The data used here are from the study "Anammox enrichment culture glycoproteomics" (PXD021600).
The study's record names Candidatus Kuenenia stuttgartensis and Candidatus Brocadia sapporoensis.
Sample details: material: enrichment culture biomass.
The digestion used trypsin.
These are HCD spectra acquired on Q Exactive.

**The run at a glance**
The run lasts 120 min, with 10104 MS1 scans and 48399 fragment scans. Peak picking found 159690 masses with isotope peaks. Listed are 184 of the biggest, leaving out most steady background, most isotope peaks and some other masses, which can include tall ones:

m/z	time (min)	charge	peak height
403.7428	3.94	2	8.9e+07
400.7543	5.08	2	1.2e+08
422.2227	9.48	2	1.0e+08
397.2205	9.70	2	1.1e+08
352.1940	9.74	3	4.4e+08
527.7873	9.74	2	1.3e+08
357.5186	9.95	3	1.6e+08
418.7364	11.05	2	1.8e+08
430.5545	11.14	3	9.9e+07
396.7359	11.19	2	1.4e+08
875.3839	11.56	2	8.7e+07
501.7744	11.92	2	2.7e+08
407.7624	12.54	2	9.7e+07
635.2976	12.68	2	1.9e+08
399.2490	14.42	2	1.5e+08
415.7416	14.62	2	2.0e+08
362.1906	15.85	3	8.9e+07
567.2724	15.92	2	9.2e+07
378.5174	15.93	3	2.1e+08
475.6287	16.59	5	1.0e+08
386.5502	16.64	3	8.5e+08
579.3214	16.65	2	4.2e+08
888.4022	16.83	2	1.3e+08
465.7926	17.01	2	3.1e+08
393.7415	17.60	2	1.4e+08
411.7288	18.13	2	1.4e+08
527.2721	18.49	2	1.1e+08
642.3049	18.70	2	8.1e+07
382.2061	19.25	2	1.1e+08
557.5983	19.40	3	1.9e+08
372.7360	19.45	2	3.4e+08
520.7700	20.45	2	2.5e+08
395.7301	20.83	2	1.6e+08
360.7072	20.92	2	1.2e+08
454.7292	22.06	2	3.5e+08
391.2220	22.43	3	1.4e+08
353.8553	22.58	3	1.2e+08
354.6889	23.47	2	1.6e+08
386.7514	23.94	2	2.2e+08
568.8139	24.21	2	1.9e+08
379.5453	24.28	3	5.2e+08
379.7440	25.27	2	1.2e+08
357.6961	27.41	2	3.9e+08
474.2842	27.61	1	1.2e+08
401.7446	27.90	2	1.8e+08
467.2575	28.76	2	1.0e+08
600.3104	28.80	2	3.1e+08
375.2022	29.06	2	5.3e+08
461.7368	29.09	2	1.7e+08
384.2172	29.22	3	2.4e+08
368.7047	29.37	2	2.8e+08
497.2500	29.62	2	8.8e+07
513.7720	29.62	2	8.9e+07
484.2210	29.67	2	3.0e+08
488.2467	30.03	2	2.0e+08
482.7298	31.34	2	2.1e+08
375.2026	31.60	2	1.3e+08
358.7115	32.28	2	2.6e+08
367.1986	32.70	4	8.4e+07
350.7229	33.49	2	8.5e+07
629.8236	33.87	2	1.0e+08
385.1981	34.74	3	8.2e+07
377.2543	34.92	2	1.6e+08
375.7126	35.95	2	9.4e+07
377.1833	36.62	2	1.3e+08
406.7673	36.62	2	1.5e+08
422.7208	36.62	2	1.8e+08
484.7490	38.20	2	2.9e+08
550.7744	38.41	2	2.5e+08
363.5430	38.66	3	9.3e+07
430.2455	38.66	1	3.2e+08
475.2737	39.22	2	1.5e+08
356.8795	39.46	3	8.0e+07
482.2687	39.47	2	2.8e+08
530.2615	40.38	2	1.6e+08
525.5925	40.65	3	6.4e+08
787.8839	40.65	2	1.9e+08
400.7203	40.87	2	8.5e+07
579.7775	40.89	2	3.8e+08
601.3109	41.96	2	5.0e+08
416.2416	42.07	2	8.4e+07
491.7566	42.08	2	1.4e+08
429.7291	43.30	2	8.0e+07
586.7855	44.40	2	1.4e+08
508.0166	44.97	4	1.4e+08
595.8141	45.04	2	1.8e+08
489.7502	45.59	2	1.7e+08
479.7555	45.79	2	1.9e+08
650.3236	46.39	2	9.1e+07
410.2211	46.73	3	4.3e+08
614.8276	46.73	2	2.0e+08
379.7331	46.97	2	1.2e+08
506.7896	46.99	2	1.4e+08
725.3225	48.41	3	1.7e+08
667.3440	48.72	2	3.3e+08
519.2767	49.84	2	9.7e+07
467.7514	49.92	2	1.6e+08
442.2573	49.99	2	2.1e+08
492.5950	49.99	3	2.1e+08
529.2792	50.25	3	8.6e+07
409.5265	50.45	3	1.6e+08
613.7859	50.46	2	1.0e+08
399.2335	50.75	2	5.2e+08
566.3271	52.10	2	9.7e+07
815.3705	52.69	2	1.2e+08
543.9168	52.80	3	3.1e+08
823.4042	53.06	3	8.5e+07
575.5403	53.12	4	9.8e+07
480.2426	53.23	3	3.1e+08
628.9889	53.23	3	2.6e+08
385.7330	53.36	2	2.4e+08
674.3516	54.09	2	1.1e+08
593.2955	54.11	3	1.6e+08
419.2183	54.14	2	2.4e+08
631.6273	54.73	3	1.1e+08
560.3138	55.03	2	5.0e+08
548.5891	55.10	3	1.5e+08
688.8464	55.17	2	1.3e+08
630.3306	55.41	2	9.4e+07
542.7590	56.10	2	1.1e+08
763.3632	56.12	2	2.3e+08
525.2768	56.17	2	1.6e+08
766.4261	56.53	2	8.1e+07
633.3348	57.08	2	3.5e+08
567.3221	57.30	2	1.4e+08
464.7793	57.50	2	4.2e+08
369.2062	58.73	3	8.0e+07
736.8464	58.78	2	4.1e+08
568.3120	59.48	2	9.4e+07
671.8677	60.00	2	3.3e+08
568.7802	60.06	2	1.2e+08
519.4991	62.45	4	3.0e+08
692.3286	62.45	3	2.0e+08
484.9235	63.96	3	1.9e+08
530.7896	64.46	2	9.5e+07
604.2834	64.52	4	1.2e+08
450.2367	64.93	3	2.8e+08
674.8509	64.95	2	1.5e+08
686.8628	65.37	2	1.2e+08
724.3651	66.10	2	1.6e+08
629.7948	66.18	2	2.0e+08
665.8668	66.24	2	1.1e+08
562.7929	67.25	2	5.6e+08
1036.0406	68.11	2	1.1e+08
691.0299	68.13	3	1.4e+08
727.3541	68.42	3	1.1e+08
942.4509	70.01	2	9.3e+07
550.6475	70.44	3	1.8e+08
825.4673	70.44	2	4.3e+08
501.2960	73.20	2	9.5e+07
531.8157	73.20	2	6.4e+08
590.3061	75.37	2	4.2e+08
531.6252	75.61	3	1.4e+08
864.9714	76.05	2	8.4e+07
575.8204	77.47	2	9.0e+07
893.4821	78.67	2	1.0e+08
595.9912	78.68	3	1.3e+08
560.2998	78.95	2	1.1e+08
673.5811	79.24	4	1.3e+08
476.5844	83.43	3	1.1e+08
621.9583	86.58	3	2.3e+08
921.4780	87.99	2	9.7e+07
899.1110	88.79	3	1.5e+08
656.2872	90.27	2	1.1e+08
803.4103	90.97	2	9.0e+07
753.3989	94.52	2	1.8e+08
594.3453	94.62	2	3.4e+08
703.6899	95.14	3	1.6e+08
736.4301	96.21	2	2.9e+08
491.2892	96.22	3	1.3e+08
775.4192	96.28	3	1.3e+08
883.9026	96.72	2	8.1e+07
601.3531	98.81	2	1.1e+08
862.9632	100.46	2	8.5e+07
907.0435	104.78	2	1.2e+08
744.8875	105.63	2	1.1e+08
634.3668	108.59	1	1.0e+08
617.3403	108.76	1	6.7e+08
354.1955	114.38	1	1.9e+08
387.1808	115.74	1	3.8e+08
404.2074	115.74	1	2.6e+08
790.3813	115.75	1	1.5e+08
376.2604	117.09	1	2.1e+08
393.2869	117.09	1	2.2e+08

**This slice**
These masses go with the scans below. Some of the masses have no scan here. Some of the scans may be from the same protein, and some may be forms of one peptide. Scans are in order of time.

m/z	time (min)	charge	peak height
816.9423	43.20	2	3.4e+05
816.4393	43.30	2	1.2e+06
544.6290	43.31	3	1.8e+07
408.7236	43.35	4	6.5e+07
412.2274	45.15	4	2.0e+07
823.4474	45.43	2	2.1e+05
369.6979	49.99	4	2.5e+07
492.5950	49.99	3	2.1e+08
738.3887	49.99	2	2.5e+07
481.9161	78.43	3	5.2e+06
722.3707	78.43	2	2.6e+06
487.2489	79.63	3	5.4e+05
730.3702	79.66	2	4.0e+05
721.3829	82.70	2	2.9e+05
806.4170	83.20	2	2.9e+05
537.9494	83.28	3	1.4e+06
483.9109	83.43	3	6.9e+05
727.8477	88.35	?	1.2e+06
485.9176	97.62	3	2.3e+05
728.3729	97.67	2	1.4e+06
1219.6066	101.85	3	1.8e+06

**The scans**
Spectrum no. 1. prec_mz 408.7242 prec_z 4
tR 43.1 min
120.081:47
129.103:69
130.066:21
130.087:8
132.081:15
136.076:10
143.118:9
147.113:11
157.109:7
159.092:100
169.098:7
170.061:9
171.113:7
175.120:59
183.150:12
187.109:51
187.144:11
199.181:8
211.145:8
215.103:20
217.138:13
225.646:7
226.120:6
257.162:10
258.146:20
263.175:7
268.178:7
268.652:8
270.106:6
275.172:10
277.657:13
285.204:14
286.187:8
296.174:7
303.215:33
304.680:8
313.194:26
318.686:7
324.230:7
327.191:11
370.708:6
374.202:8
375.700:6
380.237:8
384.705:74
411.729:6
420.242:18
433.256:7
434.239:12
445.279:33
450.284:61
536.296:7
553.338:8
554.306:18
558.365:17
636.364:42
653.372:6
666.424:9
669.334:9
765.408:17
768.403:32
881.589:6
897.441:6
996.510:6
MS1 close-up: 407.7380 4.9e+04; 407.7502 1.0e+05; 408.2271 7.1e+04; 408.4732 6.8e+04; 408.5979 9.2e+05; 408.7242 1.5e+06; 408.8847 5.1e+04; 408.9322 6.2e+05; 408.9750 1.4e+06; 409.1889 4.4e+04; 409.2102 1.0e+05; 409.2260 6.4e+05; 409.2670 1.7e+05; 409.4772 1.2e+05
ID: RKPGDVDVEWFKR
Probability correct: 0.99
Protein: Hydroxylamine oxidoreductase (hao, Q1PX48, Kuenenia stuttgartiensis)
Matched peaks: 120.081 is immonium F; 157.109 is y1-H2O; 159.092 is immonium W; 175.120 is y1; 187.109 is int(DV-CO); 215.103 is int(DV); 225.646 is y3++; 268.178 is b2-NH3; 268.652 is b5-H2O++; 277.657 is b5++; 285.204 is b2; 286.187 is y2-NH3; 303.215 is y2; 318.686 is y4++; 327.191 is b6++; 374.202 is y5-H2O++; 375.700 is b7-H2O++; 384.705 is b7++; 433.256 is y3-NH3; 434.239 is b8++; 450.284 is y3; 536.296 is b5-H2O; 554.306 is b5; 636.364 is y4; 653.372 is b6; 765.408 is y5; 768.403 is b7; 996.510 is b9

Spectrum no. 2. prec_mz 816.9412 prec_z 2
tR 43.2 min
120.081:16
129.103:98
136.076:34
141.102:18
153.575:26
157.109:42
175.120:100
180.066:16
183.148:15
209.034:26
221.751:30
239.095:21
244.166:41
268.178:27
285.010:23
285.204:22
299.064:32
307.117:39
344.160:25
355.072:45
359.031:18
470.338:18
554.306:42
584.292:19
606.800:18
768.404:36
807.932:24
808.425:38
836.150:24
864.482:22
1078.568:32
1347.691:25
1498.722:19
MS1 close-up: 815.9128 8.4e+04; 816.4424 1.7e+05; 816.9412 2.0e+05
ID: RKPGDVDVEWFKR isolated at M+1
Probability correct: 0.85
Protein: Hydroxylamine oxidoreductase (hao, Q1PX48, Kuenenia stuttgartiensis)
Matched peaks: 120.081 is immonium F; 157.109 is y1-H2O; 175.120 is y1; 268.178 is b2-NH3; 285.204 is b2; 554.306 is b5; 768.404 is b7; 807.932 is precursor-NH3++; 864.482 is y6; 1078.568 is y8

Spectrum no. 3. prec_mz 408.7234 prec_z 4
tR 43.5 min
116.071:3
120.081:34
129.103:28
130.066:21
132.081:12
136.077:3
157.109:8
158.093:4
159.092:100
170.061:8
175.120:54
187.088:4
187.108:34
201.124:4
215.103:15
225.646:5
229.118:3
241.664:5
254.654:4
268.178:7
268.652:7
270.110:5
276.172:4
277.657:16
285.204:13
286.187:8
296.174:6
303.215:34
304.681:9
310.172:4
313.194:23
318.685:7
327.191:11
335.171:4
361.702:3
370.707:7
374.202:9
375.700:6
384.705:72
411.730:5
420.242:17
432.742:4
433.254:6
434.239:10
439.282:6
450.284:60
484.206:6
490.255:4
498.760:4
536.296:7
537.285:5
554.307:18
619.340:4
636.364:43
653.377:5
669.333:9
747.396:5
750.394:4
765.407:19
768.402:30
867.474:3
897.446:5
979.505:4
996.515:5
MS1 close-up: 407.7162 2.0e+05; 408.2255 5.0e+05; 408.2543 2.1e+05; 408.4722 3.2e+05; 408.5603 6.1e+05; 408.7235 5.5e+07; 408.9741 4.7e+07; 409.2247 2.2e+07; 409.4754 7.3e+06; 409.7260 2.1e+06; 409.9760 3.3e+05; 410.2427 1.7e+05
Same precursor as scan 1 and at about the same time. The peaks in common include that scan's b9, y1, y2, y3, y3++, y4, y4++ and y5.
ID: RKPGDVDVEWFKR
Probability correct: 0.99
Protein: Hydroxylamine oxidoreductase (hao, Q1PX48, Kuenenia stuttgartiensis)
Matched peaks: 120.081 is immonium F; 157.109 is y1-H2O; 158.093 is y1-NH3; 159.092 is immonium W; 175.120 is y1; 187.108 is int(DV-CO); 201.124 is int(VE-CO); 215.103 is int(DV); 225.646 is y3++; 229.118 is int(VE); 268.178 is b2-NH3; 268.652 is b5-H2O++; 270.110 is int(PGD); 276.172 is int(FK); 277.657 is b5++; 285.204 is b2; 286.187 is y2-NH3; 303.215 is y2; 310.172 is y4-NH3++; 318.685 is y4++; 327.191 is b6++; 374.202 is y5-H2O++; 375.700 is b7-H2O++; 384.705 is b7++; 432.742 is y6++; 433.254 is y3-NH3; 434.239 is b8++; 439.282 is b4; 450.284 is y3; 484.206 is int(PGDVD); 490.255 is y7++; 498.760 is b9++; 536.296 is b5-H2O; 537.285 is b5-NH3; 554.307 is b5; 619.340 is y4-NH3; 636.364 is y4; 653.377 is b6; 747.396 is y5-H2O; 750.394 is b7-H2O; 765.407 is y5; 768.402 is b7; 867.474 is b8; 979.505 is y7; 996.515 is b9

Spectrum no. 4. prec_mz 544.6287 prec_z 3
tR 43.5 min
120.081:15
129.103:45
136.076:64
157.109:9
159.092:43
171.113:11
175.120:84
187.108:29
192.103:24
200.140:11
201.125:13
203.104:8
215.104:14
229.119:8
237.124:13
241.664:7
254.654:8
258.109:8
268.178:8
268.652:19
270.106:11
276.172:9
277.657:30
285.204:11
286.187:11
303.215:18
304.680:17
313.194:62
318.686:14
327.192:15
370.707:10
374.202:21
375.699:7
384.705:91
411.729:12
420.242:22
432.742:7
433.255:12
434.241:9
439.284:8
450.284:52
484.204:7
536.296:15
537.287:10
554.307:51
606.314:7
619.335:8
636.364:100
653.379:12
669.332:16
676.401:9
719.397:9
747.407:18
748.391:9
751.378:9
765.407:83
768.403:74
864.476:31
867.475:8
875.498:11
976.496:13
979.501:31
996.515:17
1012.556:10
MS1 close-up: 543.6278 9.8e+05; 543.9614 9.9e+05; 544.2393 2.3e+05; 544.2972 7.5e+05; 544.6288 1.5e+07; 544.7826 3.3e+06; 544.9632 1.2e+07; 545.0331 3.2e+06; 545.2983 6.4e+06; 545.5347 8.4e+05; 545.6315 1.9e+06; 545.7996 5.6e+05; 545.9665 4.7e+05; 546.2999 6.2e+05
The same neutral mass as scan 3, at another charge and at about the same time. Recurring here: that scan's y1, y2, y3, y4, y4++, y5, y6++ and y7.
ID: RKPGDVDVEWFKR
Probability correct: 0.99
Protein: Hydroxylamine oxidoreductase (hao, Q1PX48, Kuenenia stuttgartiensis)
Matched peaks: 120.081 is immonium F; 157.109 is y1-H2O; 159.092 is immonium W; 175.120 is y1; 187.108 is int(DV-CO); 201.125 is int(VE-CO); 215.104 is int(DV); 229.119 is int(VE); 268.178 is b2-NH3; 268.652 is b5-H2O++; 276.172 is int(FK); 277.657 is b5++; 285.204 is b2; 286.187 is y2-NH3; 303.215 is y2; 318.686 is y4++; 327.192 is b6++; 374.202 is y5-H2O++; 375.699 is b7-H2O++; 384.705 is b7++; 432.742 is y6++; 433.255 is y3-NH3; 434.241 is b8++; 439.284 is b4; 450.284 is y3; 484.204 is int(PGDVD); 536.296 is b5-H2O; 554.307 is b5; 619.335 is y4-NH3; 636.364 is y4; 653.379 is b6; 751.378 is b7-NH3; 765.407 is y5; 768.403 is b7; 864.476 is y6; 867.475 is b8; 979.501 is y7; 996.515 is b9

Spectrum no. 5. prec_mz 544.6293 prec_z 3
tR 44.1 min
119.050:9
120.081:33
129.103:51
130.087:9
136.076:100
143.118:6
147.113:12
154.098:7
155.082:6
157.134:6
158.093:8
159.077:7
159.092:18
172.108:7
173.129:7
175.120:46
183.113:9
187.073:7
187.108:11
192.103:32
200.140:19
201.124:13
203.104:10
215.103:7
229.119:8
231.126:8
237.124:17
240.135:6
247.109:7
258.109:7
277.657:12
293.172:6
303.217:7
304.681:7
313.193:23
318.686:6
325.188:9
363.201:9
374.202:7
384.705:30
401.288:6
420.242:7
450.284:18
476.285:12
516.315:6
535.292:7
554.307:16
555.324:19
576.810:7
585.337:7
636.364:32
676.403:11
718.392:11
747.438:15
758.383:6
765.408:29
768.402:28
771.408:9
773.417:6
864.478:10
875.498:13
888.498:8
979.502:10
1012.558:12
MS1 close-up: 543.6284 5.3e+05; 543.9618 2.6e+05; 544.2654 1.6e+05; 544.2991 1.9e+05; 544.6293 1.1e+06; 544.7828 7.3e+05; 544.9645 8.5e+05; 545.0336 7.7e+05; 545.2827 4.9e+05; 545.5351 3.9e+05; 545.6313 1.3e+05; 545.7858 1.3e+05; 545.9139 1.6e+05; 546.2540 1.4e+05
The same neutral mass as scan 3, at another charge. Recurring here: that scan's b7++, y1, y2, y3, y4, y4++, y5 and y7.
ID: RKPGDVDVEWFKR
Probability correct: 0.99
Protein: Hydroxylamine oxidoreductase (hao, Q1PX48, Kuenenia stuttgartiensis)
Matched peaks: 120.081 is immonium F; 158.093 is y1-NH3; 159.092 is immonium W; 175.120 is y1; 277.657 is b5++; 303.217 is y2; 318.686 is y4++; 374.202 is y5-H2O++; 384.705 is b7++; 450.284 is y3; 554.307 is b5; 636.364 is y4; 765.408 is y5; 768.402 is b7; 864.478 is y6; 979.502 is y7
Likely co-fragmented peptide: YTEGALSAQDKHQASLLTSR [z=4] - 363.201 is y3; 476.285 is y4; 676.403 is y6; 747.438 is y7; 875.498 is y8; 1012.558 is y9

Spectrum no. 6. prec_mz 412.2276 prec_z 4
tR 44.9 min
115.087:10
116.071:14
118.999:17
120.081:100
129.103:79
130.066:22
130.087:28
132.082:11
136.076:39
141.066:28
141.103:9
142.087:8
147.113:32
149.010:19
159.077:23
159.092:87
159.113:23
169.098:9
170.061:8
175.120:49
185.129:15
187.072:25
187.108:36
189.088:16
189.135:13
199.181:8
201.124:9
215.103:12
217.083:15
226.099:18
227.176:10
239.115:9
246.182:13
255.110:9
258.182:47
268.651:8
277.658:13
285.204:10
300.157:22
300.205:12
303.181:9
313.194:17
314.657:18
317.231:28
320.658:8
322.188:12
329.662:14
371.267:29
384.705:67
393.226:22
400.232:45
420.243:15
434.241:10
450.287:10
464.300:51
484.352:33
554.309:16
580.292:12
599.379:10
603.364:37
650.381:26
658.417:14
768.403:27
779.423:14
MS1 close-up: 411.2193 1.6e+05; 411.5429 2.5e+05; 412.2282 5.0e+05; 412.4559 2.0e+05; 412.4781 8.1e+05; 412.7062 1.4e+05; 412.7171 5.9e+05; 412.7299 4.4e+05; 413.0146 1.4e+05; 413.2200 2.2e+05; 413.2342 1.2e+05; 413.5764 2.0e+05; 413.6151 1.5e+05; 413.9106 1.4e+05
Compared with scan 1, the neutral mass is about 14.01 Da heavier. Recurring here: that scan's b2, b5, b5++, b7, b7++, b8++ and y1. Shifted by that mass: scan 1's y2 to 317.231, y3 to 464.300, y4 to 650.381, y5 to 779.423.
ID: RKPGDVDVEWFK(me)R
Probability correct: 0.70
Other contenders: RKPGDVDVEWFKR(me) (prob. 0.15)
Localization is not certain.
Protein: Hydroxylamine oxidoreductase (hao, Q1PX48, Kuenenia stuttgartiensis)
Matched peaks (best match): 120.081 is immonium F; 159.092 is immonium W; 175.120 is y1; 268.651 is b5-H2O++; 277.658 is b5++; 285.204 is b2; 300.205 is y2-NH3; 317.231 is y2; 384.705 is b7++; 434.241 is b8++; 464.300 is y3; 554.309 is b5; 650.381 is y4; 768.403 is b7; 779.423 is y5

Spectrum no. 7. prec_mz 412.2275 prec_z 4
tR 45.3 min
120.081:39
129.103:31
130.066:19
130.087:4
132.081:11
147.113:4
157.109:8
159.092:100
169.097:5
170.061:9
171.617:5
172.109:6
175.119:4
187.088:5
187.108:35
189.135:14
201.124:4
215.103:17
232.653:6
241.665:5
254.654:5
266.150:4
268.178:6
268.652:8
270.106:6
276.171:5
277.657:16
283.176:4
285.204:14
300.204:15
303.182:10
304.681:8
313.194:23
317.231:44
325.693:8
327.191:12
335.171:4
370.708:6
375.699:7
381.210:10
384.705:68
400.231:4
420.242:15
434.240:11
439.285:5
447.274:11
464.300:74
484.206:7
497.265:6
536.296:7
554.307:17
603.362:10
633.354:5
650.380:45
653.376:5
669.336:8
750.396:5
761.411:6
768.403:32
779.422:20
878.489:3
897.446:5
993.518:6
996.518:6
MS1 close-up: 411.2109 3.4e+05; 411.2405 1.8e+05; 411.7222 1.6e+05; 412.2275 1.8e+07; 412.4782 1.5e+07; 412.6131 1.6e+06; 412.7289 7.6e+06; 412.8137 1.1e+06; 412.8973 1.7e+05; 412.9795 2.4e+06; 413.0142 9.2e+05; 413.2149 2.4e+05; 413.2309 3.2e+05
Compared with scan 1, this peptide measures about 14.01 Da heavier. Recurring here: scan 1's b5, b5++, b6, b6++, b7, b7++, b8++ and b9. Moved by the same mass, divided by the ion's charge: that scan's y1 to 189.135, y2 to 317.231, y3 to 464.300, y3++ to 232.653, y4 to 650.380.
ID: RKPGDVDVEWFKR(me)
Probability correct: 0.85
Other contenders: RKPGDVDVEWFK(me)R (prob. 0.05)
Localization is not certain.
Protein: Hydroxylamine oxidoreductase (hao, Q1PX48, Kuenenia stuttgartiensis)
Matched peaks (best match): 120.081 is immonium F; 159.092 is immonium W; 172.109 is y1-NH3; 187.108 is int(DV-CO); 189.135 is y1; 215.103 is int(DV); 232.653 is y3++; 268.178 is b2-NH3; 268.652 is b5-H2O++; 276.171 is int(FK); 277.657 is b5++; 283.176 is int(KPG); 285.204 is b2; 300.204 is y2-NH3; 317.231 is y2; 325.693 is y4++; 327.191 is b6++; 375.699 is b7-H2O++; 381.210 is y5-H2O++; 384.705 is b7++; 434.240 is b8++; 447.274 is y3-NH3; 464.300 is y3; 484.206 is int(PGDVD); 497.265 is y7++; 536.296 is b5-H2O; 554.307 is b5; 633.354 is y4-NH3; 650.380 is y4; 653.376 is b6; 750.396 is b7-H2O; 761.411 is y5-H2O; 768.403 is b7; 779.422 is y5; 878.489 is y6; 993.518 is y7; 996.518 is b9

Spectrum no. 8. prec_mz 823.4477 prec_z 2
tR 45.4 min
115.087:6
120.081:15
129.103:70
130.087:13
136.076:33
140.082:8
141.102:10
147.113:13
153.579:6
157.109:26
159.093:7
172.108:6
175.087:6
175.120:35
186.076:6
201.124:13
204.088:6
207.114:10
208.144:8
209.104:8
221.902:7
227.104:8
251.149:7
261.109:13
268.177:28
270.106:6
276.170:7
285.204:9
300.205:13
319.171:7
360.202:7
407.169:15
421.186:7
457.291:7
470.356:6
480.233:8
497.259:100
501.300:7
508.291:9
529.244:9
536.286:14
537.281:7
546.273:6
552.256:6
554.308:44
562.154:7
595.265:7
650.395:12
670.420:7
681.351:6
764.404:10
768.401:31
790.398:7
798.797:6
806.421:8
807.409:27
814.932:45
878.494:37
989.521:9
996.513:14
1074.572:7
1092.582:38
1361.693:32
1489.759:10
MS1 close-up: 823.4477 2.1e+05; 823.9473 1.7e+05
Same neutral mass as scan 7, in a different charge state and at about the same time. A modification may sit on another residue here, which would move the fragments between the two sites. Recurring here: that scan's b2, b5, b7, b9, y6 and y7++.
ID: RKPGDVDVEWFK(me)R
Probability correct: 0.85
Protein: Hydroxylamine oxidoreductase (hao, Q1PX48, Kuenenia stuttgartiensis)
Matched peaks: 120.081 is immonium F; 157.109 is y1-H2O; 159.093 is immonium W; 175.120 is y1; 268.177 is b2-NH3; 285.204 is b2; 300.205 is y2-NH3; 497.259 is y7++; 536.286 is b5-H2O; 537.281 is b5-NH3; 554.308 is b5; 681.351 is y11++; 768.401 is b7; 814.932 is precursor-NH3++; 878.494 is y6; 996.513 is b9; 1074.572 is y8-H2O; 1092.582 is y8; 1361.693 is y11; 1489.759 is y12

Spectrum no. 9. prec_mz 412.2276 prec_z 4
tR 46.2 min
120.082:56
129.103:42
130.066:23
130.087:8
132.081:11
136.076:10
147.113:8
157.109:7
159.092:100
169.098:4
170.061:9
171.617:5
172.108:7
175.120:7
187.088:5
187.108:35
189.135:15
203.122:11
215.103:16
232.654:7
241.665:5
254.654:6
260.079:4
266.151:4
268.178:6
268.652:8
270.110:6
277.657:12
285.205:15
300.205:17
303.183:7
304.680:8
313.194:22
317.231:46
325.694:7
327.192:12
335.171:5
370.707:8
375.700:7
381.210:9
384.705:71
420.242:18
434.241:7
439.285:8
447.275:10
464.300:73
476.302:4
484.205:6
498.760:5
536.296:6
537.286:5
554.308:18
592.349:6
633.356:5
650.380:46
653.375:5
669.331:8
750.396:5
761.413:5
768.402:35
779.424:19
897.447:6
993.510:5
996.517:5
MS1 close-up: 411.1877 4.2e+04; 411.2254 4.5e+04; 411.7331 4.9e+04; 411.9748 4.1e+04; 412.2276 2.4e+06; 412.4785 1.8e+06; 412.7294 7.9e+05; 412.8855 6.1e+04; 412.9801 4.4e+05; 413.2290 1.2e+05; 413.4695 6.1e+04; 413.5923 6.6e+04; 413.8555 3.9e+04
The same precursor as scan 7. Shared peaks include that scan's b9, y1, y2, y3, y3++, y4, y4++ and y5.
ID: RKPGDVDVEWFKR(me)
Probability correct: 0.85
Other contenders: RKPGDVDVEWFK(me)R (prob. 0.05)
Localization is not certain.
Protein: Hydroxylamine oxidoreductase (hao, Q1PX48, Kuenenia stuttgartiensis)
Matched peaks (best match): 120.082 is immonium F; 159.092 is immonium W; 172.108 is y1-NH3; 187.108 is int(DV-CO); 189.135 is y1; 215.103 is int(DV); 232.654 is y3++; 268.178 is b2-NH3; 268.652 is b5-H2O++; 270.110 is int(PGD); 277.657 is b5++; 285.205 is b2; 300.205 is y2-NH3; 317.231 is y2; 325.694 is y4++; 327.192 is b6++; 375.700 is b7-H2O++; 381.210 is y5-H2O++; 384.705 is b7++; 434.241 is b8++; 447.275 is y3-NH3; 464.300 is y3; 484.205 is int(PGDVD); 498.760 is b9++; 536.296 is b5-H2O; 537.286 is b5-NH3; 554.308 is b5; 633.356 is y4-NH3; 650.380 is y4; 653.375 is b6; 750.396 is b7-H2O; 761.413 is y5-H2O; 768.402 is b7; 779.424 is y5; 996.517 is b9

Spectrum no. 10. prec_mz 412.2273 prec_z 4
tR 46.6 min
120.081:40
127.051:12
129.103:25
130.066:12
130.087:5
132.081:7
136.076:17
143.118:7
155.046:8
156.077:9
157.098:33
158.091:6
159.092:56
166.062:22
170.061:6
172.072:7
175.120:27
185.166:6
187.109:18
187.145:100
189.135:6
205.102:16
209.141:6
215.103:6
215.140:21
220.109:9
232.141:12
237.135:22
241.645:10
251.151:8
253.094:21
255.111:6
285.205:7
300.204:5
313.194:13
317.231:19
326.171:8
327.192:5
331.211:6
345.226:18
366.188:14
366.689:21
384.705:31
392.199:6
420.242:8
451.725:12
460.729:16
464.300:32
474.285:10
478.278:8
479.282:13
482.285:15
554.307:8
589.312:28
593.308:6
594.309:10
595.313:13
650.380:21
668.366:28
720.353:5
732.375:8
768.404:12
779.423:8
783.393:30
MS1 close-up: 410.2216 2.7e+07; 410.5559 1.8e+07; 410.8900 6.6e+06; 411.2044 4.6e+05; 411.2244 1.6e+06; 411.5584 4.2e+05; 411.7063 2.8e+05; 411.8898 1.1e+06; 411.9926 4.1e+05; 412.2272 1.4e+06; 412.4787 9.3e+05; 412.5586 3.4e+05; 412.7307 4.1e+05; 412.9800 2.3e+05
The same neutral mass as scan 8, at another charge. The peaks in common include scan 8's b2, b5, b7 and y1.
ID: RKPGDVDVEWFK(me)R
Probability correct: 0.80
Other contenders: RKPGDVDVEWFKR(me) (prob. 0.10)
Localization is not certain.
Protein: Hydroxylamine oxidoreductase (hao, Q1PX48, Kuenenia stuttgartiensis)
Matched peaks (best match): 120.081 is immonium F; 158.091 is y1-NH3; 159.092 is immonium W; 175.120 is y1; 285.205 is b2; 300.204 is y2-NH3; 317.231 is y2; 327.192 is b6++; 384.705 is b7++; 464.300 is y3; 554.307 is b5; 650.380 is y4; 768.404 is b7; 779.423 is y5

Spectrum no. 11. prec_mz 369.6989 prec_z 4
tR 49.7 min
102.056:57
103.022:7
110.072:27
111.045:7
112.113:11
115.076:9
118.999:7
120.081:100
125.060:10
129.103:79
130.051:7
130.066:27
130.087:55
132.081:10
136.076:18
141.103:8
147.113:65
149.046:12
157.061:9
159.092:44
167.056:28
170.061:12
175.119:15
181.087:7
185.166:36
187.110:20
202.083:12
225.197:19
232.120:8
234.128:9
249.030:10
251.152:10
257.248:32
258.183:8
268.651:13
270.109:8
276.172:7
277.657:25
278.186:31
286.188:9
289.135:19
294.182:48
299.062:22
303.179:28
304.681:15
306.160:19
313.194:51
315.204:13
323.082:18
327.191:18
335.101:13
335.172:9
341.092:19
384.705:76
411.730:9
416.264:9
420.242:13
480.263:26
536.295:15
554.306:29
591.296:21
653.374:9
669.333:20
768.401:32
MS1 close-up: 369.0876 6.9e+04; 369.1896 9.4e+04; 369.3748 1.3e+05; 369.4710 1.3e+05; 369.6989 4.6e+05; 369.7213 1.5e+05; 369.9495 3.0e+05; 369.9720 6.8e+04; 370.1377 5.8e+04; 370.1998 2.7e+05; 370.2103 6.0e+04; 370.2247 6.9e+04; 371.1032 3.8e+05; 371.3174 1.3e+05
Against scan 4, this peptide measures about 156.10 Da lighter. The peaks in common include that scan's b5, b5++, b6, b6++, b7 and b7++. Moved by the same mass: that scan's y2 to 147.113 (y1 here), y3 to 294.182 (y2 here), y4 to 480.263 (y3 here).
ID: RKPGDVDVEWFK
Probability correct: 0.99
Protein: Hydroxylamine oxidoreductase (hao, Q1PX48, Kuenenia stuttgartiensis)
Matched peaks: 102.056 is immonium E; 120.081 is immonium F; 129.103 is y1-H2O; 130.087 is y1-NH3; 147.113 is y1; 159.092 is immonium W; 232.120 is y3-NH3++; 268.651 is b5-H2O++; 270.109 is int(PGD); 276.172 is y2-H2O; 277.657 is b5++; 294.182 is y2; 327.191 is b6++; 384.705 is b7++; 480.263 is y3; 536.295 is b5-H2O; 554.306 is b5; 591.296 is y4-H2O; 653.374 is b6; 768.401 is b7

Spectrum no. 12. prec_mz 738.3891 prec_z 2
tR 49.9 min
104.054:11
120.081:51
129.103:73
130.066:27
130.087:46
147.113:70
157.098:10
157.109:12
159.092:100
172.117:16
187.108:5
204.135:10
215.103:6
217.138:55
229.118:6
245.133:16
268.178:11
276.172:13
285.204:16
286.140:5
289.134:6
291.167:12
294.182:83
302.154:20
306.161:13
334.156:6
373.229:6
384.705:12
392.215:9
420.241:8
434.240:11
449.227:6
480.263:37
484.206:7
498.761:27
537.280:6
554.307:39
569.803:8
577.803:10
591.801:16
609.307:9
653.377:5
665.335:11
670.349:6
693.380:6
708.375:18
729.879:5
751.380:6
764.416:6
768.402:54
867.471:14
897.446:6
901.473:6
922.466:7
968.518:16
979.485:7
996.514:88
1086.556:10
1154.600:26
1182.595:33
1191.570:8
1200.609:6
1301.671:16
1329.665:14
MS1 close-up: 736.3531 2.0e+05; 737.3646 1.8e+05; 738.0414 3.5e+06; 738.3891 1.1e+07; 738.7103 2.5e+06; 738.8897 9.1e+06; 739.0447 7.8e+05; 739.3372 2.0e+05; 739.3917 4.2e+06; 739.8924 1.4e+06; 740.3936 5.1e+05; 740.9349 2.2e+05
Same neutral mass as scan 11, in a different charge state and at about the same time. The peaks in common include that scan's b5, b6, b7, b7++, y1, y2 and y3.
ID: RKPGDVDVEWFK
Probability correct: 0.99
Protein: Hydroxylamine oxidoreductase (hao, Q1PX48, Kuenenia stuttgartiensis)
Matched peaks: 120.081 is immonium F; 129.103 is y1-H2O; 130.087 is y1-NH3; 147.113 is y1; 159.092 is immonium W; 187.108 is int(DV-CO); 215.103 is int(DV); 229.118 is int(VE); 268.178 is b2-NH3; 276.172 is y2-H2O; 285.204 is b2; 294.182 is y2; 306.161 is int(WF-CO); 334.156 is int(WF); 384.705 is b7++; 434.240 is b8++; 480.263 is y3; 484.206 is int(PGDVD); 498.761 is b9++; 537.280 is b5-NH3; 554.307 is b5; 591.801 is b10++; 609.307 is y4; 653.377 is b6; 665.335 is b11++; 708.375 is y5; 729.879 is precursor-NH3++; 751.380 is b7-NH3; 768.402 is b7; 867.471 is b8; 922.466 is y7; 968.518 is a9; 979.485 is b9-NH3; 996.514 is b9; 1154.600 is a10; 1182.595 is b10; 1191.570 is y10; 1301.671 is a11; 1329.665 is b11

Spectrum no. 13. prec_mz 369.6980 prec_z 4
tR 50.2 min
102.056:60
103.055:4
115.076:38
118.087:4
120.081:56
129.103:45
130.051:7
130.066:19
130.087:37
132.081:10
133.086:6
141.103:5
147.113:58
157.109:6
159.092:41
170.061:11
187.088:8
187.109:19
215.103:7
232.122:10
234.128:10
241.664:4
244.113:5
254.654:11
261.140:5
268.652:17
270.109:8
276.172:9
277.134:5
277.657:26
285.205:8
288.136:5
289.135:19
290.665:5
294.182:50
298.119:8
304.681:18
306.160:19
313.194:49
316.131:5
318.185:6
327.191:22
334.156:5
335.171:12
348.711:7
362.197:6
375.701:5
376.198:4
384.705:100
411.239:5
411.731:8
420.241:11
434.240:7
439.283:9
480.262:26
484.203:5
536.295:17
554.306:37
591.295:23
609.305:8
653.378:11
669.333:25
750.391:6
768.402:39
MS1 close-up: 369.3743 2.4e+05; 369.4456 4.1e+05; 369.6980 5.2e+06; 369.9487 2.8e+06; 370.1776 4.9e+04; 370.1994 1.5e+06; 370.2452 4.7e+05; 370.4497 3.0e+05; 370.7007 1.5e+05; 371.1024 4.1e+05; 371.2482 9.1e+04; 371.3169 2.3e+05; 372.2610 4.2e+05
Same neutral mass as scan 12, in a different charge state and at about the same time. Shared peaks include that scan's b6, b7, b7++, b8++, y1, y2, y3 and y4.
ID: RKPGDVDVEWFK
Probability correct: 0.99
Protein: Hydroxylamine oxidoreductase (hao, Q1PX48, Kuenenia stuttgartiensis)
Matched peaks: 102.056 is immonium E; 120.081 is immonium F; 129.103 is y1-H2O; 130.087 is y1-NH3; 147.113 is y1; 159.092 is immonium W; 187.109 is int(DV-CO); 215.103 is int(DV); 232.122 is y3-NH3++; 268.652 is b5-H2O++; 270.109 is int(PGD); 276.172 is y2-H2O; 277.657 is b5++; 285.205 is b2; 288.136 is int(EW-CO); 294.182 is y2; 298.119 is int(EW-H2O); 306.160 is int(WF-CO); 316.131 is int(EW); 318.185 is b6-H2O++; 327.191 is b6++; 334.156 is int(WF); 375.701 is b7-H2O++; 384.705 is b7++; 434.240 is b8++; 439.283 is b4; 480.262 is y3; 484.203 is int(PGDVD); 536.295 is b5-H2O; 554.306 is b5; 591.295 is y4-H2O; 609.305 is y4; 653.378 is b6; 750.391 is b7-H2O; 768.402 is b7

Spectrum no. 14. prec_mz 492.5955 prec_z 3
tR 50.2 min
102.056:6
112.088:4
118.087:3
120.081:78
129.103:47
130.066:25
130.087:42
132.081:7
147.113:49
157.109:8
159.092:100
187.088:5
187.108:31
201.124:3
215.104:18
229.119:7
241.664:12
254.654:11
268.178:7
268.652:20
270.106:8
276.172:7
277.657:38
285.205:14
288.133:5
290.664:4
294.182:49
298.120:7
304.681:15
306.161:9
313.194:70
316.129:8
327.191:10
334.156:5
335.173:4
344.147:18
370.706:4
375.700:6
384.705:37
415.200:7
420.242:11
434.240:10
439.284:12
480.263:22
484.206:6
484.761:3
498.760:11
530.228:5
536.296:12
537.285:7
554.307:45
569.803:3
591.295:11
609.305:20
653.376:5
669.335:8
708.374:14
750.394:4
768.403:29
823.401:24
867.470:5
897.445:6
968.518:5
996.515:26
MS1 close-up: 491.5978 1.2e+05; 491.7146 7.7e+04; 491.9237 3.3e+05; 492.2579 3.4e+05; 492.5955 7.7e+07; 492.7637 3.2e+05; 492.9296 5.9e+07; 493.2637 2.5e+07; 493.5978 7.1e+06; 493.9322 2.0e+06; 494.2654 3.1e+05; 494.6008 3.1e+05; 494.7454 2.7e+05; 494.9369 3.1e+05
Same neutral mass as scan 12, in a different charge state and at about the same time. Recurring here: scan 12's b8++, b9, b9++, y1, y2, y3, y4 and y5.
ID: RKPGDVDVEWFK
Probability correct: 0.99
Protein: Hydroxylamine oxidoreductase (hao, Q1PX48, Kuenenia stuttgartiensis)
Matched peaks: 102.056 is immonium E; 112.088 is immonium R-NH3; 120.081 is immonium F; 129.103 is y1-H2O; 130.087 is y1-NH3; 147.113 is y1; 159.092 is immonium W; 187.108 is int(DV-CO); 201.124 is int(VE-CO); 215.104 is int(DV); 229.119 is int(VE); 268.178 is b2-NH3; 268.652 is b5-H2O++; 276.172 is y2-H2O; 277.657 is b5++; 285.205 is b2; 288.133 is int(EW-CO); 294.182 is y2; 298.120 is int(EW-H2O); 306.161 is int(WF-CO); 316.129 is int(EW); 327.191 is b6++; 334.156 is int(WF); 344.147 is int(DVE); 375.700 is b7-H2O++; 384.705 is b7++; 415.200 is int(VEW); 434.240 is b8++; 439.284 is b4; 480.263 is y3; 484.206 is int(PGDVD); 498.760 is b9++; 530.228 is int(DVEW); 536.296 is b5-H2O; 537.285 is b5-NH3; 554.307 is b5; 591.295 is y4-H2O; 609.305 is y4; 653.376 is b6; 708.374 is y5; 750.394 is b7-H2O; 768.403 is b7; 823.401 is y6; 867.470 is b8; 968.518 is a9; 996.515 is b9

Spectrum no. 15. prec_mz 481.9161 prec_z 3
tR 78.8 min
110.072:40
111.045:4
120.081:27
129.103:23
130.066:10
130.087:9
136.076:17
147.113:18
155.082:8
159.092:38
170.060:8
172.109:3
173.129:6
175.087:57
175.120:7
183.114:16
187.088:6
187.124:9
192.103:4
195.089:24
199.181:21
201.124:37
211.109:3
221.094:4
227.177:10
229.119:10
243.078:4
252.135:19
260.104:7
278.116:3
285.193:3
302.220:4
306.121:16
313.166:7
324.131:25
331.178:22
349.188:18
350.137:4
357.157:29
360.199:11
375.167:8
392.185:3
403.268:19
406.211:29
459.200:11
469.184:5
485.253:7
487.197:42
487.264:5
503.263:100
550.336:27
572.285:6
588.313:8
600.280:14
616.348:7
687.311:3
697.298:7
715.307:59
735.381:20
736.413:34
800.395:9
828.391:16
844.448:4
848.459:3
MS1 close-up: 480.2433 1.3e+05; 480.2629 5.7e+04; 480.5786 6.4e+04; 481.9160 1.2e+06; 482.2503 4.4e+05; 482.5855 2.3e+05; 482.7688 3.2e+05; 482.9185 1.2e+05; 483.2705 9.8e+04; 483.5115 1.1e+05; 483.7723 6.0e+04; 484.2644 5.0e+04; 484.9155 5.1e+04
ID: HGEYLDLLPGW(ox)K
Probability correct: 0.90
Protein: Hydroxylamine oxidoreductase (hao, Q1PX48, Kuenenia stuttgartiensis)
Matched peaks: 110.072 is immonium H; 129.103 is y1-H2O; 130.087 is y1-NH3; 136.076 is immonium Y; 147.113 is y1; 155.082 is int(PG); 159.092 is immonium W; 195.089 is b2; 199.181 is int(LL-CO); 201.124 is int(LD-CO); 227.177 is int(LL); 229.119 is int(LD); 252.135 is y4++; 260.104 is int(GW(ox)); 306.121 is b3-H2O; 324.131 is b3; 331.178 is y2-H2O; 349.188 is y2; 350.137 is int(GEY); 357.157 is int(PGW(ox)); 392.185 is int(YLD); 406.211 is y3; 459.200 is a4; 469.184 is b4-H2O; 485.253 is y4-H2O; 487.197 is b4; 503.263 is y4; 572.285 is a5; 600.280 is b5; 616.348 is y5; 687.311 is a6; 697.298 is b6-H2O; 715.307 is b6; 800.395 is a7; 828.391 is b7

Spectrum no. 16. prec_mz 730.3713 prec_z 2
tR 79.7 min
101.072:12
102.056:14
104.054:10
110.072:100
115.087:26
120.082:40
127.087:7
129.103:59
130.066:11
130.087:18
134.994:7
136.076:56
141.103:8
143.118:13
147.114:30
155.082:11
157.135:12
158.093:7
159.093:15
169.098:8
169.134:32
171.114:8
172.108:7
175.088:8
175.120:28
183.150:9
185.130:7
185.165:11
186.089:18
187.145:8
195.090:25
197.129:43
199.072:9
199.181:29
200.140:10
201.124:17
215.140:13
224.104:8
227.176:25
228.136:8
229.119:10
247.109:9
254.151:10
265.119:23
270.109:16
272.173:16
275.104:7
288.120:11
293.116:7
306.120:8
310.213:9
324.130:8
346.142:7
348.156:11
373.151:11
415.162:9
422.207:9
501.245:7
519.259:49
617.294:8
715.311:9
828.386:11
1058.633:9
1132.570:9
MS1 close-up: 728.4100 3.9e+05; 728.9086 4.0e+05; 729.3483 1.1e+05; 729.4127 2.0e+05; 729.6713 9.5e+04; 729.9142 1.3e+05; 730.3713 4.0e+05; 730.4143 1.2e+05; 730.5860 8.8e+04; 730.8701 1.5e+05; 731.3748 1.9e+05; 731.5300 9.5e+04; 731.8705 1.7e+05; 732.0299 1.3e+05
Relative to scan 15, the neutral mass is about 16.00 Da heavier. Shared peaks include scan 15's b2, b3, b6, b7 and y1. Shifted by that mass: that scan's y3 to 422.207, y4 to 519.259.
ID: HGEYLDLLPGW(diox)K
Probability correct: 0.90
Protein: Hydroxylamine oxidoreductase (hao, Q1PX48, Kuenenia stuttgartiensis)
Matched peaks: 102.056 is immonium E; 110.072 is immonium H; 129.103 is y1-H2O; 130.087 is y1-NH3; 136.076 is immonium Y; 147.114 is y1; 159.093 is immonium W; 195.090 is b2; 306.120 is b3-H2O; 324.130 is b3; 348.156 is y2-NH3; 373.151 is int(PGW(diox)); 422.207 is y3; 501.245 is y4-H2O; 519.259 is y4; 715.311 is b6; 828.386 is b7

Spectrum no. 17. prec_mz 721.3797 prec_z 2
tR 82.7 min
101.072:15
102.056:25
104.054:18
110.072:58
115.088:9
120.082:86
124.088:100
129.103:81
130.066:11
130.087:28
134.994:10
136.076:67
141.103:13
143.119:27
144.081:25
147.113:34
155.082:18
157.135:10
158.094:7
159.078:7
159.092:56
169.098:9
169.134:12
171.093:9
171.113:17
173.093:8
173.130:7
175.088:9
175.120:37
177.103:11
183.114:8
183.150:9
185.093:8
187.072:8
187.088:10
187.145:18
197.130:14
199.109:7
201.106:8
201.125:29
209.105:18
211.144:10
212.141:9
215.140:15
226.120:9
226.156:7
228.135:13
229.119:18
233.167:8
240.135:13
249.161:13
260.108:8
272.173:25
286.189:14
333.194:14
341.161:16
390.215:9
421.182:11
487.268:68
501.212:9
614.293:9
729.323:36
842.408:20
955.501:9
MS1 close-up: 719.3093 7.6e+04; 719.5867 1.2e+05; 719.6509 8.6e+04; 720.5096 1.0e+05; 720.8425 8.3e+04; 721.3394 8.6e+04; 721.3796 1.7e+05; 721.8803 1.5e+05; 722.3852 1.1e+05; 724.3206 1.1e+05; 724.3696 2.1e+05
ID: HGE(me)YLDLLPGWK
Probability correct: 0.45
Protein: Hydroxylamine oxidoreductase (hao, Q1PX48, Kuenenia stuttgartiensis), if the peptide is right
Matched peaks: 110.072 is immonium H; 129.103 is y1-H2O; 130.087 is y1-NH3; 136.076 is immonium Y; 147.113 is y1; 159.092 is immonium W; 333.194 is y2; 341.161 is int(PGW); 390.215 is y3; 487.268 is y4; 501.212 is b4; 614.293 is b5; 729.323 is b6; 842.408 is b7; 955.501 is b8

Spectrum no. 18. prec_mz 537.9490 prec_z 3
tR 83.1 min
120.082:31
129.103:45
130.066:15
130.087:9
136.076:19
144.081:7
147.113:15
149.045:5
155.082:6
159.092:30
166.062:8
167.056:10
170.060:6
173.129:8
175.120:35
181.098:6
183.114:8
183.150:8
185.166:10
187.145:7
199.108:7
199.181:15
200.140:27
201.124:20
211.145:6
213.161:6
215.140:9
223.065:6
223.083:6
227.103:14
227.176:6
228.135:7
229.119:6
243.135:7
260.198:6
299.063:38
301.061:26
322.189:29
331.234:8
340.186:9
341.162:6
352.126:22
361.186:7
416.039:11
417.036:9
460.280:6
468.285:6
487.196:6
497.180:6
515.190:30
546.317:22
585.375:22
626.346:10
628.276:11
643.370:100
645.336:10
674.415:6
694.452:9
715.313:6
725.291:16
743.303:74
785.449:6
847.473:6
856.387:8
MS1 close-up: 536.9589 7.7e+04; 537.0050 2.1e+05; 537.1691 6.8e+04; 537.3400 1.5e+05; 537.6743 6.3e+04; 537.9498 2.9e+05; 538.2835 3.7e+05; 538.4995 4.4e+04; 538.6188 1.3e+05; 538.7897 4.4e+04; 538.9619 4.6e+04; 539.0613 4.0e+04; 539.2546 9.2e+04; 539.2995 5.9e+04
ID: (fo)-HGEYLDLLPGWKR
Probability correct: 0.85
Protein: Hydroxylamine oxidoreductase (hao, Q1PX48, Kuenenia stuttgartiensis)
Matched peaks: 136.076 is immonium Y; 155.082 is int(PG); 159.092 is immonium W; 166.062 is b1; 175.120 is y1; 183.150 is int(LP-CO); 199.181 is int(LL-CO); 201.124 is int(LD-CO); 211.145 is int(LP); 223.083 is b2; 227.176 is int(LL); 229.119 is int(LD); 322.189 is y5++; 341.162 is int(PGW); 352.126 is b3; 487.196 is a4; 497.180 is b4-H2O; 515.190 is b4; 546.317 is y4; 626.346 is y5-NH3; 628.276 is b5; 643.370 is y5; 715.313 is a6; 725.291 is b6-H2O; 743.303 is b6; 856.387 is b7

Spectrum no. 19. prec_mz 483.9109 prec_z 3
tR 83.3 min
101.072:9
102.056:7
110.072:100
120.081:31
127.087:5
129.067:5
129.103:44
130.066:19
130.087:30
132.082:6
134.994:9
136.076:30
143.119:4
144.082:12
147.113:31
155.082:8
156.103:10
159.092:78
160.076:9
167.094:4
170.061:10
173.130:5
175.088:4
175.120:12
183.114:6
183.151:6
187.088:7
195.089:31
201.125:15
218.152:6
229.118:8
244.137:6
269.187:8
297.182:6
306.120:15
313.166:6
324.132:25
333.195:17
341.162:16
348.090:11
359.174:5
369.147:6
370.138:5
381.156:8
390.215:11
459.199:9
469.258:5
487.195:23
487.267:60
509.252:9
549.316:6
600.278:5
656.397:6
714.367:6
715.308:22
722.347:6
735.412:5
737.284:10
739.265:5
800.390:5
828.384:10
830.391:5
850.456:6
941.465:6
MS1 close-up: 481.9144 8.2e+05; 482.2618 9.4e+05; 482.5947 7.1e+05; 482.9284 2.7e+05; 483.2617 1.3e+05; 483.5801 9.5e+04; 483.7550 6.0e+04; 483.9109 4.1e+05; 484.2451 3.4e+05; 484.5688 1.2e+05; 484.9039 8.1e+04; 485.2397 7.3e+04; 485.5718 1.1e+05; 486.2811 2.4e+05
Relative to scan 15, the neutral mass is about 5.98 Da heavier. Recurring here: scan 15's b2, b3, b4, b5 and y1.
ID: HGEYLDLLPGWK plus a sodium ion in place of a proton (+21.982 Da), site not determined
Probability correct: 0.90
Protein: Hydroxylamine oxidoreductase (hao, Q1PX48, Kuenenia stuttgartiensis)
Matched peaks: 102.056 is immonium E; 110.072 is immonium H; 127.087 is int(PG-CO); 129.103 is y1-H2O; 130.087 is y1-NH3; 136.076 is immonium Y; 147.113 is y1; 155.082 is int(PG); 159.092 is immonium W; 167.094 is a2; 195.089 is b2; 244.137 is y4++; 306.120 is b3-H2O; 324.132 is b3; 333.195 is y2; 341.162 is int(PGW); 369.147 is b6++; 390.215 is y3; 459.199 is a4; 469.258 is y4-H2O; 487.195 is b4; 487.267 is y4; 600.278 is b5; 737.284 is b6; 850.456 is y7

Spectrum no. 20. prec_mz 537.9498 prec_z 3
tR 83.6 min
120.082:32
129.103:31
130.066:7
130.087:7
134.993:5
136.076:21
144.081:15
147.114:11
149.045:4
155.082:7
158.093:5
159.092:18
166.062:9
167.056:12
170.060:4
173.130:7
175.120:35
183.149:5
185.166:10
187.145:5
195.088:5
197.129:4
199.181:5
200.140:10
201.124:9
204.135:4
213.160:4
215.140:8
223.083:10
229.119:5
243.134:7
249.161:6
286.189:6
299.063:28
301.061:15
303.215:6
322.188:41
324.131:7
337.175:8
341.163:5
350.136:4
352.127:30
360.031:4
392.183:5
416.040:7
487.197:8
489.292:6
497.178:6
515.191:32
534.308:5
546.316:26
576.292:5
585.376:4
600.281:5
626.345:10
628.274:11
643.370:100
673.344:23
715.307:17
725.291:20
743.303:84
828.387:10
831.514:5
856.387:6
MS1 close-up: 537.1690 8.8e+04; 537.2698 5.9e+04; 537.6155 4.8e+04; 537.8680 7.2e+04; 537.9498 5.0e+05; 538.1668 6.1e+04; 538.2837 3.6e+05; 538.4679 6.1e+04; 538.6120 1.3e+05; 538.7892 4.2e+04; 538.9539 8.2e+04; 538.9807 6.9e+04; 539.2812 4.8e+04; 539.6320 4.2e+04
The same precursor as scan 18 and at about the same time. Shared peaks include scan 18's b4, b5, b6, b7, y1, y4, y5 and y5++.
ID: (fo)-HGEYLDLLPGWKR
Probability correct: 0.85
Protein: Hydroxylamine oxidoreductase (hao, Q1PX48, Kuenenia stuttgartiensis)
Matched peaks: 136.076 is immonium Y; 155.082 is int(PG); 158.093 is y1-NH3; 159.092 is immonium W; 166.062 is b1; 175.120 is y1; 195.088 is a2; 201.124 is int(LD-CO); 223.083 is b2; 229.119 is int(LD); 286.189 is y2-NH3; 303.215 is y2; 322.188 is y5++; 324.131 is a3; 341.163 is int(PGW); 350.136 is int(GEY); 352.127 is b3; 392.183 is int(YLD); 487.197 is a4; 489.292 is y3; 497.178 is b4-H2O; 515.191 is b4; 546.316 is y4; 600.281 is a5; 626.345 is y5-NH3; 628.274 is b5; 643.370 is y5; 715.307 is a6; 725.291 is b6-H2O; 743.303 is b6; 828.387 is a7; 856.387 is b7

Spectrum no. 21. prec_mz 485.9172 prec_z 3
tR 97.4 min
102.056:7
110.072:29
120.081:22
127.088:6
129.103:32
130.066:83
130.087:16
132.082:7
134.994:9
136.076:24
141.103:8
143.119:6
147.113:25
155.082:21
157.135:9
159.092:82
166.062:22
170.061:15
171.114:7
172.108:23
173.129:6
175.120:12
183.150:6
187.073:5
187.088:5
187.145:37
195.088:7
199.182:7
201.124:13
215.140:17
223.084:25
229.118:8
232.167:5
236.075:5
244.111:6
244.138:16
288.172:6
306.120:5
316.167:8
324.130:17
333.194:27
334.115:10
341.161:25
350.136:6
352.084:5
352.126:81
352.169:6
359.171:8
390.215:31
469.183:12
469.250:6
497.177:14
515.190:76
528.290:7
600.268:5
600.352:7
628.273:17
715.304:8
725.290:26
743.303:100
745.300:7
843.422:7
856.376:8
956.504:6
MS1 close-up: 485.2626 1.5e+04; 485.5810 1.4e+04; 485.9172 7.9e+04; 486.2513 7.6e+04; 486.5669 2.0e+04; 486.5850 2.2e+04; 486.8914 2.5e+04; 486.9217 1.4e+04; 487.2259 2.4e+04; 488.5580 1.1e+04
Against scan 18, the neutral mass is about 156.10 Da lighter. Shared peaks include scan 18's b1, b2, b3, b4, b5 and b6. Shifted by that mass, divided by the ion's charge: that scan's y4 to 390.215 (y3 here), y5++ to 244.138 (y4++ here).
ID: (fo)-HGEYLDLLPGWK
Probability correct: 0.90
Protein: Hydroxylamine oxidoreductase (hao, Q1PX48, Kuenenia stuttgartiensis)
Matched peaks: 102.056 is immonium E; 110.072 is immonium H; 127.088 is int(PG-CO); 129.103 is y1-H2O; 130.087 is y1-NH3; 136.076 is immonium Y; 147.113 is y1; 155.082 is int(PG); 159.092 is immonium W; 166.062 is b1; 187.073 is int(GE); 195.088 is a2; 201.124 is int(LD-CO); 223.084 is b2; 229.118 is int(LD); 244.111 is int(GW); 244.138 is y4++; 316.167 is y2-NH3; 324.130 is a3; 333.194 is y2; 334.115 is b3-H2O; 341.161 is int(PGW); 350.136 is int(GEY); 352.126 is b3; 390.215 is y3; 497.177 is b4-H2O; 515.190 is b4; 600.352 is y5; 628.273 is b5; 715.304 is a6; 725.290 is b6-H2O; 743.303 is b6

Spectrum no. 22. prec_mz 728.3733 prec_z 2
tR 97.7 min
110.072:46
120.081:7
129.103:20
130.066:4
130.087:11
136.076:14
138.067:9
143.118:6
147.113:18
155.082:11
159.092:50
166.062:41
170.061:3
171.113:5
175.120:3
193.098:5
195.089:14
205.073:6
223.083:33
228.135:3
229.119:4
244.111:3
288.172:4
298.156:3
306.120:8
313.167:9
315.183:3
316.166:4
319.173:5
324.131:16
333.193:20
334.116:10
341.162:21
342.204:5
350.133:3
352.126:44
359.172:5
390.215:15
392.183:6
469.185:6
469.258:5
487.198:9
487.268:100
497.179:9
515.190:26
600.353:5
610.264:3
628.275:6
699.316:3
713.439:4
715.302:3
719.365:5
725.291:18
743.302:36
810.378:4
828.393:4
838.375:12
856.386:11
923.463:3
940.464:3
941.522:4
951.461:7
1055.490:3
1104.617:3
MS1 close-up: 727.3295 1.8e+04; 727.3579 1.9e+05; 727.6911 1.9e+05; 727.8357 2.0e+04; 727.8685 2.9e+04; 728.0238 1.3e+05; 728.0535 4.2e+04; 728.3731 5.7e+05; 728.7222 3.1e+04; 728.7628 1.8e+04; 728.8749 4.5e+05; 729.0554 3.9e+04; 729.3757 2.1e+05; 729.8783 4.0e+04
The same neutral mass as scan 21, in a different charge state and at about the same time. Recurring here: scan 21's b3, b4, b5, b6, y1, y2, y3 and y5.
ID: (fo)-HGEYLDLLPGWK
Probability correct: 0.90
Protein: Hydroxylamine oxidoreductase (hao, Q1PX48, Kuenenia stuttgartiensis)
Matched peaks: 110.072 is immonium H; 129.103 is y1-H2O; 130.087 is y1-NH3; 136.076 is immonium Y; 138.067 is a1; 147.113 is y1; 155.082 is int(PG); 159.092 is immonium W; 166.062 is b1; 195.089 is a2; 205.073 is b2-H2O; 223.083 is b2; 229.119 is int(LD); 244.111 is int(GW); 315.183 is y2-H2O; 316.166 is y2-NH3; 324.131 is a3; 333.193 is y2; 334.116 is b3-H2O; 341.162 is int(PGW); 342.204 is int(LDL); 350.133 is int(GEY); 352.126 is b3; 390.215 is y3; 392.183 is int(YLD); 469.258 is y4-H2O; 487.198 is a4; 487.268 is y4; 497.179 is b4-H2O; 515.190 is b4; 600.353 is y5; 610.264 is b5-H2O; 628.275 is b5; 713.439 is y6; 719.365 is precursor-H2O++; 725.291 is b6-H2O; 743.302 is b6; 828.393 is a7; 838.375 is b7-H2O; 856.386 is b7; 951.461 is b8-H2O; 1104.617 is y9

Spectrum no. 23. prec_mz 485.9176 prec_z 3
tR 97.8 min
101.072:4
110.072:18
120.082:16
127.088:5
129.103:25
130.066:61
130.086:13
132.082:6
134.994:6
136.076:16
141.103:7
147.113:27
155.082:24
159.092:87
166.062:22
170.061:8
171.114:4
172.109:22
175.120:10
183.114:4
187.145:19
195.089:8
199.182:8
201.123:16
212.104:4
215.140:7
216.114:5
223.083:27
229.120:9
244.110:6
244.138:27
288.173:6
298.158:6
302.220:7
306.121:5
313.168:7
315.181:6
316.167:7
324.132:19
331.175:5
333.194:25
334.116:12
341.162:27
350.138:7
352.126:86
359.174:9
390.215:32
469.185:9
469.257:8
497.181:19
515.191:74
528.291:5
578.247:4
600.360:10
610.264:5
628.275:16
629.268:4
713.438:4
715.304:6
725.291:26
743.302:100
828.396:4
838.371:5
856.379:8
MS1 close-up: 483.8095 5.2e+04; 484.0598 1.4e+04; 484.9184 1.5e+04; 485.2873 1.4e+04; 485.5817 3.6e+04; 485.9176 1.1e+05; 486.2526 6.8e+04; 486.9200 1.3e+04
The same neutral mass as scan 22, at another charge and at about the same time. Recurring here: scan 22's b4, b5, b6, b7, y1, y2, y3 and y6.
ID: (fo)-HGEYLDLLPGWK
Probability correct: 0.90
Protein: Hydroxylamine oxidoreductase (hao, Q1PX48, Kuenenia stuttgartiensis)
Matched peaks: 110.072 is immonium H; 127.088 is int(PG-CO); 129.103 is y1-H2O; 130.086 is y1-NH3; 136.076 is immonium Y; 147.113 is y1; 155.082 is int(PG); 159.092 is immonium W; 166.062 is b1; 195.089 is a2; 201.123 is int(LD-CO); 216.114 is int(GW-CO); 223.083 is b2; 229.120 is int(LD); 244.110 is int(GW); 244.138 is y4++; 315.181 is y2-H2O; 316.167 is y2-NH3; 324.132 is a3; 333.194 is y2; 334.116 is b3-H2O; 341.162 is int(PGW); 350.138 is int(GEY); 352.126 is b3; 390.215 is y3; 469.257 is y4-H2O; 497.181 is b4-H2O; 515.191 is b4; 610.264 is b5-H2O; 628.275 is b5; 713.438 is y6; 715.304 is a6; 725.291 is b6-H2O; 743.302 is b6; 828.396 is a7; 838.371 is b7-H2O; 856.379 is b7

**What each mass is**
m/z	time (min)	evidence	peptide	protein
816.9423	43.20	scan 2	RKPGDVDVEWFKR isolated at M+1	hao
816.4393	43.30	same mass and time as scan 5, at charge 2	RKPGDVDVEWFKR	hao
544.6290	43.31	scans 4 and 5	RKPGDVDVEWFKR	hao
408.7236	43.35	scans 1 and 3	RKPGDVDVEWFKR	hao
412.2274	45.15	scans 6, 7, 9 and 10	RKPGDVDVEWFKR(me) (site uncertain)	hao
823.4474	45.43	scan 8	RKPGDVDVEWFK(me)R	hao
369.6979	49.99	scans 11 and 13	RKPGDVDVEWFK	hao
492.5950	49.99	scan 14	RKPGDVDVEWFK	hao
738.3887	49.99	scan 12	RKPGDVDVEWFK	hao
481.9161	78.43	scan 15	HGEYLDLLPGW(ox)K	hao
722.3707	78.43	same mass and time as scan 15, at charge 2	HGEYLDLLPGW(ox)K	hao
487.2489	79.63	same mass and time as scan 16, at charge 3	HGEYLDLLPGW(diox)K	hao
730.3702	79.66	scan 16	HGEYLDLLPGW(diox)K	hao
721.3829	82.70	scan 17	HGE(me)YLDLLPGWK (only a guess)	hao, if the peptide is right
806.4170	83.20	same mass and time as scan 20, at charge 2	(fo)-HGEYLDLLPGWKR	hao
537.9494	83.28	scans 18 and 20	(fo)-HGEYLDLLPGWKR	hao
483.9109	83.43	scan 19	HGEYLDLLPGWK + a sodium ion in place of a proton (+21.982 Da) (site open)	hao
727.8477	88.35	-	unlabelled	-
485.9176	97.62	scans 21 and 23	(fo)-HGEYLDLLPGWK	hao
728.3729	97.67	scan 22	(fo)-HGEYLDLLPGWK	hao
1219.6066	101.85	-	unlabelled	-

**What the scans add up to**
- Scans 1, 2, 3, 4, 5, 6, 7, 8, 9, 10, 11, 12, 13, 14, 15, 16, 18, 19, 20, 21, 22 and 23: 4 peptides of Hydroxylamine oxidoreductase (hao, Q1PX48, Kuenenia stuttgartiensis). These scans cover residues 495-519 of its 536 residues. Scan 17 may belong here too.